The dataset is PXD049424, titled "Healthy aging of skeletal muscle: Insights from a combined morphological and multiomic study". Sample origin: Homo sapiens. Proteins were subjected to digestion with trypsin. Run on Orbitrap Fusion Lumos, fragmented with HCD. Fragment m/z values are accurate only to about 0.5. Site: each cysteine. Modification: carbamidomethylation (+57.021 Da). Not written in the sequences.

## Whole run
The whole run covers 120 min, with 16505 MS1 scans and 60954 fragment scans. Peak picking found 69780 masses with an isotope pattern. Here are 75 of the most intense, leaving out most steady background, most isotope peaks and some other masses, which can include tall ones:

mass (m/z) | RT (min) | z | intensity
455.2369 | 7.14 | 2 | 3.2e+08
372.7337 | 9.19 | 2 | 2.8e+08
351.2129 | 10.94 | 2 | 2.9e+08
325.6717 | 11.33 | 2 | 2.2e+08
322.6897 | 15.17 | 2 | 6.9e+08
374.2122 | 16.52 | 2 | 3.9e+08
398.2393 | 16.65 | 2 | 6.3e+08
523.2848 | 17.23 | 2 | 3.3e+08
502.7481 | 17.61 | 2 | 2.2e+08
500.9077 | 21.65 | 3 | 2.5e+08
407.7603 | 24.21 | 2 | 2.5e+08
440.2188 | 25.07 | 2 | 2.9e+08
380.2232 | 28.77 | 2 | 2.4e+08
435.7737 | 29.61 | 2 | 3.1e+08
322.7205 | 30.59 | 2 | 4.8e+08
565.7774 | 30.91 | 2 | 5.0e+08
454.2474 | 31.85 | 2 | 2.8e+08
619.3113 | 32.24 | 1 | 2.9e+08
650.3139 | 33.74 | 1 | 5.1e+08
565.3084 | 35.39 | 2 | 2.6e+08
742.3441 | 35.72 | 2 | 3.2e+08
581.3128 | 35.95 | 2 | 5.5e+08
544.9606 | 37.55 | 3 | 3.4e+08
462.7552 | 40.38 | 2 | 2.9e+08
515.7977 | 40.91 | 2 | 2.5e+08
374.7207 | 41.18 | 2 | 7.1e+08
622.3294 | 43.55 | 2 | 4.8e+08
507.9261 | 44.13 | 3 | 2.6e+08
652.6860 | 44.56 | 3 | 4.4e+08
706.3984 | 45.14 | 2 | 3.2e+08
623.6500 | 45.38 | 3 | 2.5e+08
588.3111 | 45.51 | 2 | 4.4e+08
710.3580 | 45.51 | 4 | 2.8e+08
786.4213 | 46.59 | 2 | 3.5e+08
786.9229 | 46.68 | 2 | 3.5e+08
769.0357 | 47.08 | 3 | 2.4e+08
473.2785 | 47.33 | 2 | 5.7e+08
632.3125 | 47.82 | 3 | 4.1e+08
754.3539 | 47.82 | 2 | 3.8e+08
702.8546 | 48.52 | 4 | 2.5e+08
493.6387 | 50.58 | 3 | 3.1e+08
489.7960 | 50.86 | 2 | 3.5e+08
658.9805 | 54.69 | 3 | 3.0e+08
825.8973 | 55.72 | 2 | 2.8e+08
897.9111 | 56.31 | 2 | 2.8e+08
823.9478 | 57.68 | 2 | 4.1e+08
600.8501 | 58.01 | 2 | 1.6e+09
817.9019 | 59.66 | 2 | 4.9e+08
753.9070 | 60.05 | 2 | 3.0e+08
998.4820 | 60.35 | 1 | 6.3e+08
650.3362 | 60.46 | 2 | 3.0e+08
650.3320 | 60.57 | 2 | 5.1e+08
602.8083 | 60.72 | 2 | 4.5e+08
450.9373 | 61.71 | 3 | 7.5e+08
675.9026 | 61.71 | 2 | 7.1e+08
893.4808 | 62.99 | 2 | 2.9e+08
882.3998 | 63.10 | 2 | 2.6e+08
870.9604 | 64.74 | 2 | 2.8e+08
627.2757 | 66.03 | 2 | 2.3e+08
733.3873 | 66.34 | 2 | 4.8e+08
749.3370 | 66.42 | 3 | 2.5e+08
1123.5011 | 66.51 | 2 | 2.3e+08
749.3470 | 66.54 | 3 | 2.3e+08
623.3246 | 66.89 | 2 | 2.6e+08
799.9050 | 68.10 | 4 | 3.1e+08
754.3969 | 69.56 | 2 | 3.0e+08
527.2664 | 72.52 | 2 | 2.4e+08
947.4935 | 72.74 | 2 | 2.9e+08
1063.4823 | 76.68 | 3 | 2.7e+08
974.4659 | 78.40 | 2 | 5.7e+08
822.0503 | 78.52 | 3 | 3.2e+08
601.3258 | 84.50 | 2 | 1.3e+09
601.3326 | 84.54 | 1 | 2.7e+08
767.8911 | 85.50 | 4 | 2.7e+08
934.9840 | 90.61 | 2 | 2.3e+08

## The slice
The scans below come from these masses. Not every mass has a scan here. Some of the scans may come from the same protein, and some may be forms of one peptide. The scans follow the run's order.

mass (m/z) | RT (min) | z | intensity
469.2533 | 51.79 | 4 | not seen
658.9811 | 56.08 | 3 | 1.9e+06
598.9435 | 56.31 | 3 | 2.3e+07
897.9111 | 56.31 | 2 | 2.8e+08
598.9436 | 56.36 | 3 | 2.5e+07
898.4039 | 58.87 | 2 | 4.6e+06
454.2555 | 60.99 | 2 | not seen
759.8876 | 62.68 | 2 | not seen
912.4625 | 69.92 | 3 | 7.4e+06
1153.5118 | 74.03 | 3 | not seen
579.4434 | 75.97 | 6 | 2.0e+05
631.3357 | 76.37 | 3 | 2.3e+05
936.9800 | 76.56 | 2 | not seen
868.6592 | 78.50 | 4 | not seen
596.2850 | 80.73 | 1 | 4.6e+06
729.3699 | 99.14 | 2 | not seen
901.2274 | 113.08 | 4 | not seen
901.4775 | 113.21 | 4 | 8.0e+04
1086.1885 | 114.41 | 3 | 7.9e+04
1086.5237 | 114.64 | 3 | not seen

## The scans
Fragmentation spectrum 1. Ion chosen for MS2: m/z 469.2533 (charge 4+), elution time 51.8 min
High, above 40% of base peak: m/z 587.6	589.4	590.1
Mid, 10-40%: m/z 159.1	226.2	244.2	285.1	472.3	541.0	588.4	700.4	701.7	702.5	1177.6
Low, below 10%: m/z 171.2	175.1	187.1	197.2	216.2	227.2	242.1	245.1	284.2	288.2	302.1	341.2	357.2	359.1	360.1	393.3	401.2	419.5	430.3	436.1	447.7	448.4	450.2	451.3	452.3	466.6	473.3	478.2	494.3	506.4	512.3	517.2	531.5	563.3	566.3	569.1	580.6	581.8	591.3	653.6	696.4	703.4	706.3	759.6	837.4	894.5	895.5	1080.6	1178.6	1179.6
Best hit: LGWDPKPGEGHLDALLR, 99%
From: Puromycin-sensitive aminopeptidase (NPEPPS, P55786)
Marked peaks:
175.1  y1+
288.2  y2+
401.2  y3+
472.3  y4+
700.4  y6+
837.4  y7+
894.5  y8+
447.7  y8++
512.3  y9++
1080.6  y10+
541.0  y10++
1177.6  y11+
589.4  y11++
653.6  y12++
759.6  y14++
171.2  b2+
357.2  b3+
580.6  y11-H2O++
587.6  b11++ or y16+++
701.7  b13++ or y13++
159.1  Imm-W
473.3  y4+ M+1
1178.6  y11+ M+1

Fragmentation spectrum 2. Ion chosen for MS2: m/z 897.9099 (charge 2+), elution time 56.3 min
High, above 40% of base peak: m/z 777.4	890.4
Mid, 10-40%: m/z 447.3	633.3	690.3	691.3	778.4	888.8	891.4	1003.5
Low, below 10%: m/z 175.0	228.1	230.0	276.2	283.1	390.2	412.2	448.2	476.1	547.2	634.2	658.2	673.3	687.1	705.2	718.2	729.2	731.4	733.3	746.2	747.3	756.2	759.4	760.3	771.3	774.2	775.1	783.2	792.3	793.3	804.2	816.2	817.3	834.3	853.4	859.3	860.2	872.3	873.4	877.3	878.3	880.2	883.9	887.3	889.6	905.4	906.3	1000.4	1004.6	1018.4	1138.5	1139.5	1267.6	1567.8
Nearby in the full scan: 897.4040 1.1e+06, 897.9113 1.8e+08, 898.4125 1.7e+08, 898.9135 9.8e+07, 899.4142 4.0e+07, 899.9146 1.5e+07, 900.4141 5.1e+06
Best hit: TGTTGQSGAESGTTEPSAR, 90%
From: Mucin-19 (MUC19, Q7Z5P9)
Marked peaks:
175.0  y1+
905.4  y9+
633.3  b7+
690.3  b8+
890.4  b10+
228.1  y2-H2O+
412.2  y4-H2O+
887.3  y9-H2O+
673.3  b8-NH3+
872.3  b10-H2O+
390.2  a5+
733.3  a9+
888.8  precursor-H2O++
634.2  b7+ M+1
691.3  b8+ M+1
891.4  b10+ M+1
906.3  y9+ M+1

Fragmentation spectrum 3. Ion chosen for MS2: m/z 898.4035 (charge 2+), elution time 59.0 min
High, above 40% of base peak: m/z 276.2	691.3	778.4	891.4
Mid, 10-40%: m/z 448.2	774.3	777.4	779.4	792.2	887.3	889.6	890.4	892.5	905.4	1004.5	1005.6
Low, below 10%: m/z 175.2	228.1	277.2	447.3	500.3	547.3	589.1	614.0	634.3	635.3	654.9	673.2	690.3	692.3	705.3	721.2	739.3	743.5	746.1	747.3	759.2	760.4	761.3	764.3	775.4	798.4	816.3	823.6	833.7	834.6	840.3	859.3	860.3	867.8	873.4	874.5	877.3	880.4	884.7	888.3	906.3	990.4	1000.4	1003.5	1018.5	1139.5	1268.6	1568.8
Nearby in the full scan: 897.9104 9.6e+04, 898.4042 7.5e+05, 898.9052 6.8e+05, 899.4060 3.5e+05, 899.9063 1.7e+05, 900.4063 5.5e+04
Best hit: none found

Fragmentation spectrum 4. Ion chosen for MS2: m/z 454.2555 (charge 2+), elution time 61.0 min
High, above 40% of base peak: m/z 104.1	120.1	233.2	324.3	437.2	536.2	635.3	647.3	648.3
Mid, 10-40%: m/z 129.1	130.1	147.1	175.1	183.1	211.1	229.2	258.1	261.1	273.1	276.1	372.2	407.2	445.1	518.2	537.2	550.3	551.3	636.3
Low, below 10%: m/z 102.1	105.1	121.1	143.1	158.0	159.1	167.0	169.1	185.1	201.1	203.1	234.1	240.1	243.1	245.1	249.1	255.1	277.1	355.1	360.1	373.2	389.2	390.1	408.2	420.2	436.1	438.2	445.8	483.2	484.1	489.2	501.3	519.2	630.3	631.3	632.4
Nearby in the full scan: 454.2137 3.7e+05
Best hit: SGKVFQNK, 95%
From: HORMA domain-containing protein 1 (HORMAD1, Q86X24)
Marked peaks:
147.1  y1+
261.1  y2+
389.2  y3+
536.2  y4+
635.3  y5+
273.1  b3+
372.2  b4+
647.3  b6+
324.3  b6++
129.1  y1-H2O+
243.1  y2-H2O+
255.1  b3-H2O+
355.1  b4-NH3+
501.3  b5-H2O+
630.3  b6-NH3+
245.1  a3+
445.1  precursor-H2O++
120.1  Imm-F
537.2  y4+ M+1
636.3  y5+ M+1
648.3  b6+ M+1

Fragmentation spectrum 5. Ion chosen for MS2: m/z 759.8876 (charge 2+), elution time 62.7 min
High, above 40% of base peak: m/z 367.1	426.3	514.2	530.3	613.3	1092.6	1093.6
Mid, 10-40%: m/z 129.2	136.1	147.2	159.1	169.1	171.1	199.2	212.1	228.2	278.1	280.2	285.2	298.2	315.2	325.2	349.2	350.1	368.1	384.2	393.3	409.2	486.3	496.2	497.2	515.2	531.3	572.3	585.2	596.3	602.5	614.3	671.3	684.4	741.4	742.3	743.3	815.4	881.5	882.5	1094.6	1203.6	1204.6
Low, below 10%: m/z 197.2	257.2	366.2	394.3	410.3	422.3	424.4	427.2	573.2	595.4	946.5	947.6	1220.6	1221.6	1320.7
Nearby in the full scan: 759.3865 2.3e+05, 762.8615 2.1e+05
Best hit: TPVQPN[+0.9840]PIVYMMK, 50% / TPVQ[+0.9840]PNPIVYMMK, 40%
From: NADH dehydrogenase [ubiquinone] 1 beta subcomplex subunit 10 (NDUFB10, O96000)
Marked peaks, taking the likeliest candidate:
147.2  y1+
278.1  y2+
572.3  y4+
671.3  y5+
881.5  y7+
1093.6  y9+
1221.6  y10+
1320.7  y11+
199.2  b2+
298.2  b3+
426.3  b4+
129.2  y1-H2O+
1203.6  y10-H2O+
1204.6  y10-NH3+
280.2  b3-H2O+
1092.6  b10-H2O+
171.1  a2+
409.2  y3+ or b4-NH3+
136.1  Imm-Y
427.2  b4+ M+1
573.2  y4+ M+1
1094.6  y9+ M+1

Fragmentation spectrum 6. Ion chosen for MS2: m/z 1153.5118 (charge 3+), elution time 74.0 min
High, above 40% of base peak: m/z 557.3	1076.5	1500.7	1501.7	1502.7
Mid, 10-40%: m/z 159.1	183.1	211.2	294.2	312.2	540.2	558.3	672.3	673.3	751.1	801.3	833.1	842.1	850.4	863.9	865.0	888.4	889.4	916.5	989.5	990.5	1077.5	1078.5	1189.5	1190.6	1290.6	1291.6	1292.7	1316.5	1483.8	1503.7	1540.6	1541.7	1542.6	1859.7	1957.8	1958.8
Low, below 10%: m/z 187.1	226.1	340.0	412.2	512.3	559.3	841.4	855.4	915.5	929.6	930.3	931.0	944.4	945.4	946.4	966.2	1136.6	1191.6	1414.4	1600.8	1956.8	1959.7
Best hit: unknown

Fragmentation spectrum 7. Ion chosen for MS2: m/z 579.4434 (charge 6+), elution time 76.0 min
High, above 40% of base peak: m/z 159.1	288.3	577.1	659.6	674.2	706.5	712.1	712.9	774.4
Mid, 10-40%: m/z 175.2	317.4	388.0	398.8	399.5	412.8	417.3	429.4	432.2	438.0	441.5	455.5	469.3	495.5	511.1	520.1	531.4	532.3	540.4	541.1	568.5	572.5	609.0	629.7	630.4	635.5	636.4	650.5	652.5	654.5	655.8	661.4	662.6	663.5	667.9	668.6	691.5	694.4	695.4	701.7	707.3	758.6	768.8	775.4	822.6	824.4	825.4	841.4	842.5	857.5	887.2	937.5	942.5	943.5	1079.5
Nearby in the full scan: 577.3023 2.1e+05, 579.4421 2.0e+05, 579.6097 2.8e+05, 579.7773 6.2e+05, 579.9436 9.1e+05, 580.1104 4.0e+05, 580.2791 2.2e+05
Best hit: [+27.9949]-YPIEHGIVTNWDDMEKIWHHTFYNELR, 85%
From: Actin, cytoplasmic 2 (ACTG1, P63261) (or a close relative)
Marked peaks:
175.2  y1+
288.3  y2+
417.3  y3+
531.4  y4+
694.4  y5+
841.4  y6+
942.5  y7+
1079.5  y8+
540.4  y8++
609.0  y9++
758.6  y11++
822.6  y12++
887.2  y13++
712.1  y16+++
774.4  y17+++
937.5  b8+
520.1  b9++
824.4  y6-NH3+
159.1  Imm-W
825.4  y6-NH3+ M+1
842.5  y6+ M+1
943.5  y7+ M+1

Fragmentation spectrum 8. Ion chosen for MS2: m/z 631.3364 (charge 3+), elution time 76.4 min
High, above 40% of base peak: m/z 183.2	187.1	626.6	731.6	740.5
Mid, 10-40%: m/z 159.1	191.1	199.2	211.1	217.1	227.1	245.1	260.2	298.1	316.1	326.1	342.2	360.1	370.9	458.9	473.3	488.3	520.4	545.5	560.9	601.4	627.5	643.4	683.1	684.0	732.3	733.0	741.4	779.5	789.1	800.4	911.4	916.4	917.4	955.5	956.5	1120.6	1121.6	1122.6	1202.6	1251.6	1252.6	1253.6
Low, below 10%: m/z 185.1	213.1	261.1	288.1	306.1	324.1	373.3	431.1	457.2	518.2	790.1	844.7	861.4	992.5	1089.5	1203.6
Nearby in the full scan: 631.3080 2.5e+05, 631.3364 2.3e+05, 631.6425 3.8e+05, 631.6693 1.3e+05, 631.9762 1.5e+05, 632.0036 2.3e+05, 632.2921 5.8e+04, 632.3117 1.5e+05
Best hit: MVSLPPPQSDVTLPGPTR, 45% / AFTGFIVEADTPGIQIGR, 15%
From: Forkhead box protein N1 (FOXN1, O15353), if the peptide is right
Marked peaks, taking the likeliest candidate:
373.3  y3+
187.1  y3++
955.5  y9+
683.1  y13++
731.6  y14++
431.1  b4+
626.6  b12++
732.3  b14++
213.1  b2-H2O+

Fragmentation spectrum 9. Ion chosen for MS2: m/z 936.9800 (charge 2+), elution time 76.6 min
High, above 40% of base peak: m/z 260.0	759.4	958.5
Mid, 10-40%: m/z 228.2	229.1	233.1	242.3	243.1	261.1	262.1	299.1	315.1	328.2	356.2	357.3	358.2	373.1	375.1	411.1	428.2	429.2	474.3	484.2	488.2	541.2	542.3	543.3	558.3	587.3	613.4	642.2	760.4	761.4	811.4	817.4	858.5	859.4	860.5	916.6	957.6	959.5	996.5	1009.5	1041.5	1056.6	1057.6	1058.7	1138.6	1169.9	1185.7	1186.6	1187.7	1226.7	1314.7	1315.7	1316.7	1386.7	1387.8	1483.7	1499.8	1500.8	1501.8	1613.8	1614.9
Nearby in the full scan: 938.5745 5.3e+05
Best hit: MQIN[+0.9840]AEEVVVGDLVEVK, 90%
From: Sodium/potassium-transporting ATPase subunit alpha-2 (ATP1A2, P50993)
Marked peaks:
375.1  y3+
474.3  y4+
587.3  y5+
759.4  y7+
858.5  y8+
957.6  y9+
1056.6  y10+
1185.7  y11+
1314.7  y12+
1500.8  y14+
1613.8  y15+
260.0  b2+
373.1  b3+
488.2  b4+
817.4  b7+
228.2  y2-H2O+
357.3  y3-H2O+
1483.7  y14-NH3+
243.1  b2-NH3+
356.2  b3-NH3+
541.2  b5-H2O+
760.4  y7+ M+1
1501.8  y14+ M+1
1614.9  y15+ M+1

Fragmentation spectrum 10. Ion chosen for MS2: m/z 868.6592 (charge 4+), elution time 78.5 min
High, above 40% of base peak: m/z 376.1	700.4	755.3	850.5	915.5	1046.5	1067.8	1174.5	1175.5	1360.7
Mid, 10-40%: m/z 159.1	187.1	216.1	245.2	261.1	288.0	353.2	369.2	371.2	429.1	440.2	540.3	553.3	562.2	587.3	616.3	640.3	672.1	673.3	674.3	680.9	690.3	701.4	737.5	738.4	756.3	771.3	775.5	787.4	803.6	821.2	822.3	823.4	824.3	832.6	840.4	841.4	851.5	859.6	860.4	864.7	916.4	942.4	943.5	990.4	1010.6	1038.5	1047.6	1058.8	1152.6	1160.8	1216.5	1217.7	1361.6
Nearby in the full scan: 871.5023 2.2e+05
Best hit: no confident match

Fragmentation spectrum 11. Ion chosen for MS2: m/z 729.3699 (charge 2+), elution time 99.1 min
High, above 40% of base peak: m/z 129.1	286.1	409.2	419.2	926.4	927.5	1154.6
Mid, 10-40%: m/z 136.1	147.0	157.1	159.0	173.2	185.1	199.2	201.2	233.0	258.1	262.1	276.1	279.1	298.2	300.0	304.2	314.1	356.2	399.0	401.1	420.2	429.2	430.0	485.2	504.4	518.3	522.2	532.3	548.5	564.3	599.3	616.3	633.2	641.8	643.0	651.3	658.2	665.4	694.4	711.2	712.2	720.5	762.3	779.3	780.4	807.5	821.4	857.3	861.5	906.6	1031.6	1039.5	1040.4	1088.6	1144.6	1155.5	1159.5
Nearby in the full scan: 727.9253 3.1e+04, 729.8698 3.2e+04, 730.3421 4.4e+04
Best hit: [+27.9949]-FKDIFQEIFDK, 90%
From: Isocitrate dehydrogenase [NADP], mitochondrial (IDH2, P48735)
Marked peaks:
147.0  y1+
262.1  y2+
409.2  y3+
522.2  y4+
651.3  y5+
779.3  y6+
926.4  y7+
1039.5  y8+
1154.6  y9+
641.8  y10++
304.2  b2+
419.2  b3+
532.3  b4+
807.5  b6+
129.1  y1-H2O+
762.3  y6-NH3+
286.1  b2-H2O+
401.1  b3-H2O+
276.1  a2+
720.5  precursor-H2O++
420.2  b3+ M+1
927.5  y7+ M+1
1040.4  y8+ M+1
1155.5  y9+ M+1

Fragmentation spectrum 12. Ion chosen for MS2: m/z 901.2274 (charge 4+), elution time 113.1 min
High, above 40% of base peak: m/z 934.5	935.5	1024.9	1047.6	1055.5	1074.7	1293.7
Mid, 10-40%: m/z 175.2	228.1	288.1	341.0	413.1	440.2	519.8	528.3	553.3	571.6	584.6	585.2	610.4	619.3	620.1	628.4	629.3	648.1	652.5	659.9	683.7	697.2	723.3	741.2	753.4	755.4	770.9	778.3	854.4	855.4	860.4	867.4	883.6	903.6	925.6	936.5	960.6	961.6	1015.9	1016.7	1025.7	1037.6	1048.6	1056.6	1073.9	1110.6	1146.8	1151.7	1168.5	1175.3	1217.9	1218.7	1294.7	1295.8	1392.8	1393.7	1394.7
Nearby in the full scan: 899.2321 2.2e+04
Best hit: LPENVVAMSNLSEAVQDADLLVFVIPHQFIHR, 98%
From: Glycerol-3-phosphate dehydrogenase 1-like protein (GPD1L, Q8N335)
Marked peaks:
175.2  y1+
934.5  y7+
1047.6  y8+
1293.7  y10+
1392.8  y11+
960.6  y16++
1024.9  y17++
683.7  y17+++
1217.9  y21++
553.3  b5+
652.5  b6+
723.3  b7+
854.4  b8+
1055.5  b10+
1168.5  b11+
1037.6  b10-H2O+
855.4  b8+ M+1
935.5  y7+ M+1
1048.6  y8+ M+1
1056.6  b10+ M+1
1294.7  y10+ M+1

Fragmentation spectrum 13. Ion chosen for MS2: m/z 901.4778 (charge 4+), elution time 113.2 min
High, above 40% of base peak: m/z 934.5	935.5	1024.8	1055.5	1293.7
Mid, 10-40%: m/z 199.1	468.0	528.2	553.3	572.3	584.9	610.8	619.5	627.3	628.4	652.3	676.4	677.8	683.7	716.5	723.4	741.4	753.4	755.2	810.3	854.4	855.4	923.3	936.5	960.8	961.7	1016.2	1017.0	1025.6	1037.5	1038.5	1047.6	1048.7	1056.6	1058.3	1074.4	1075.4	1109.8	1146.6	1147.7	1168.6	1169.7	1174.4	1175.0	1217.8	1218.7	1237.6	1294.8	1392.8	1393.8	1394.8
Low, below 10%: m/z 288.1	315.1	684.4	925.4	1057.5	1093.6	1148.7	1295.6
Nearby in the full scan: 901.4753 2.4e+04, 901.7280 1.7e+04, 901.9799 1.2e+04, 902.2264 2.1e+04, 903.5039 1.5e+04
Best hit: LPENVVAMSNLSEAVQDADLLVFVIPHQFIHR isolated at M+1, 90%
From: Glycerol-3-phosphate dehydrogenase 1-like protein (GPD1L, Q8N335)
Marked peaks:
572.3  y4+
934.5  y7+
1047.6  y8+
1146.6  y9+
1293.7  y10+
1392.8  y11+
753.4  y12++
1024.8  y17++
1074.4  y18++
716.5  y18+++
1109.8  y19++
1174.4  y20++
1217.8  y21++
553.3  b5+
652.3  b6+
723.4  b7+
854.4  b8+
1055.5  b10+
1168.6  b11+
1037.5  b10-H2O+
1038.5  b10-NH3+
1237.6  b12-H2O+
960.8  y16++ or y25+++
855.4  b8+ M+1
935.5  y7+ M+1
1048.7  y8+ M+1
1056.6  b10+ M+1
1147.7  y9+ M+1
1169.7  b11+ M+1
1294.8  y10+ M+1
1393.8  y11+ M+1

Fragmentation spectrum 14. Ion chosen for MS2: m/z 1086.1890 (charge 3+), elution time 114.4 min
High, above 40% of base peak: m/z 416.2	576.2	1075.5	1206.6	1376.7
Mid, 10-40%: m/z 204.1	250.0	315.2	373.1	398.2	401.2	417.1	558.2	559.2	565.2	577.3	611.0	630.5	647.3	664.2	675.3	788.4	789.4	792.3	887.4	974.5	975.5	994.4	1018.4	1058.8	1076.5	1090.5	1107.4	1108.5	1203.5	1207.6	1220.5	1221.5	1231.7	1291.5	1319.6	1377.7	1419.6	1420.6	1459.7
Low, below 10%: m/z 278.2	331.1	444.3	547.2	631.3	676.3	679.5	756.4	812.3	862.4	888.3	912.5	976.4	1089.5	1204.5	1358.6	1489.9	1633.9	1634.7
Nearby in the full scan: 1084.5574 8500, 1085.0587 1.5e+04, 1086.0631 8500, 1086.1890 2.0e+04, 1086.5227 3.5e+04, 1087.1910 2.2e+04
Best hit: NYDGDVQSDILAQGFGSLGLMTSVLVCPDGK, 99%
From: Isocitrate dehydrogenase [NADP], mitochondrial (IDH2, P48735)
Marked peaks:
204.1  y2+
416.2  y4+
576.2  y5+
675.3  y6+
788.4  y7+
887.4  y8+
444.3  y8++
974.5  y9+
1075.5  y10+
1206.6  y11+
1319.6  y12+
1376.7  y13+
1489.9  y14+
1633.9  y16+
278.2  b2+
565.2  b5+
664.2  b6+
792.3  b7+
994.4  b9+
1107.4  b10+
1220.5  b11+
611.0  b11++
1291.5  b12+
1419.6  b13+
812.3  b15++
398.2  y4-H2O+
558.2  y5-H2O+
559.2  y5-NH3+
547.2  b5-H2O+
647.3  b6-NH3+
862.4  b8-NH3+
1089.5  b10-H2O+
1203.5  b11-NH3+
250.0  a2+
417.1  y4+ M+1
577.3  y5+ M+1
676.3  y6+ M+1
789.4  y7+ M+1
888.3  y8+ M+1
975.5  y9+ M+1
1076.5  y10+ M+1
1108.5  b10+ M+1
1204.5  b11-NH3+ M+1
1207.6  y11+ M+1
1221.5  b11+ M+1
1377.7  y13+ M+1
1420.6  b13+ M+1

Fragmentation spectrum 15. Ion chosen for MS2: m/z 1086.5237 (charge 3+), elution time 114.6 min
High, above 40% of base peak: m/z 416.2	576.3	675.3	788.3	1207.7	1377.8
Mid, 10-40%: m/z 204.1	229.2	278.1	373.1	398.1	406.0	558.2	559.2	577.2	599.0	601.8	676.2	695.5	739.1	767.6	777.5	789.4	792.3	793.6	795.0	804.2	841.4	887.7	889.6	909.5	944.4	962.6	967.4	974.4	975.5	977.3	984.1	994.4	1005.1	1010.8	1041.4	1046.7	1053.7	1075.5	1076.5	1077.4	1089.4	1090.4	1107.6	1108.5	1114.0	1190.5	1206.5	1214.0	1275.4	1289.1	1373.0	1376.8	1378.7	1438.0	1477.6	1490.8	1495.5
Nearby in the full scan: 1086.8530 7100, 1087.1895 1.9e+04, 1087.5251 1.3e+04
Best hit: NYDGDVQSDILAQGFGSLGLMTSVLVCPDGK isolated at M+1, 80%
From: Isocitrate dehydrogenase [NADP], mitochondrial (IDH2, P48735), if the peptide is right
Marked peaks:
204.1  y2+
416.2  y4+
576.3  y5+
675.3  y6+
788.3  y7+
887.7  y8+
974.4  y9+
1075.5  y10+
1206.5  y11+
1376.8  y13+
278.1  b2+
792.3  b7+
994.4  b9+
1107.6  b10+
739.1  b14++
398.1  y4-H2O+
558.2  y5-H2O+
977.3  b9-NH3+
1089.4  b10-H2O+
1090.4  b10-NH3+
577.2  y5+ M+1
789.4  y7+ M+1
975.5  y9+ M+1
1076.5  y10+ M+1
1108.5  b10+ M+1

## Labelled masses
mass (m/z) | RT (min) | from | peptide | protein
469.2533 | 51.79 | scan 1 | LGWDPKPGEGHLDALLR | NPEPPS
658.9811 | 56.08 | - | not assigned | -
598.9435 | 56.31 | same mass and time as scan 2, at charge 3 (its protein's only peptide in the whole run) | TGTTGQSGAESGTTEPSAR | MUC19 (rests on one peptide)
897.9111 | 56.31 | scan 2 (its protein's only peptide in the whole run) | TGTTGQSGAESGTTEPSAR | MUC19 (rests on one peptide)
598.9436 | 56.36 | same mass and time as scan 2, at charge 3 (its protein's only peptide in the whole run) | TGTTGQSGAESGTTEPSAR | MUC19 (rests on one peptide)
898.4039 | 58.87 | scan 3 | not assigned | -
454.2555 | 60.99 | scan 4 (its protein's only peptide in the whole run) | SGKVFQNK | HORMAD1 (rests on one peptide)
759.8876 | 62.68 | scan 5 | TPVQPN[+0.9840]PIVYMMK (site uncertain) | NDUFB10
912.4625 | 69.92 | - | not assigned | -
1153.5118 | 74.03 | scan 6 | not assigned | -
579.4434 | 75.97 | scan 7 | [+27.9949]-YPIEHGIVTNWDDMEKIWHHTFYNELR | ACTG1 (or a close relative)
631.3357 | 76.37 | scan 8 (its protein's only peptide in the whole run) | MVSLPPPQSDVTLPGPTR (only a guess) | FOXN1, if the peptide is right (rests on one peptide)
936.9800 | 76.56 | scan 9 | MQIN[+0.9840]AEEVVVGDLVEVK | ATP1A2
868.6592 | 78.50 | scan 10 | not assigned | -
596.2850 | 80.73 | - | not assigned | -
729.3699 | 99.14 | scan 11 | [+27.9949]-FKDIFQEIFDK | IDH2
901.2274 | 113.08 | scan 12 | LPENVVAMSNLSEAVQDADLLVFVIPHQFIHR | GPD1L
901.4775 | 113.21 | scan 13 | LPENVVAMSNLSEAVQDADLLVFVIPHQFIHR isolated at M+1 | GPD1L
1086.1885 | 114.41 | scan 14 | NYDGDVQSDILAQGFGSLGLMTSVLVCPDGK | IDH2
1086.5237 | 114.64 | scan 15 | NYDGDVQSDILAQGFGSLGLMTSVLVCPDGK isolated at M+1 (uncertain) | IDH2, if the peptide is right

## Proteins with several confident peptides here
- Scans 11 and 14: 2 peptides of Isocitrate dehydrogenase [NADP], mitochondrial (IDH2, P48735). These scans cover residues 262-272 and 310-340 of its 452 residues. Scan 15 may belong here too.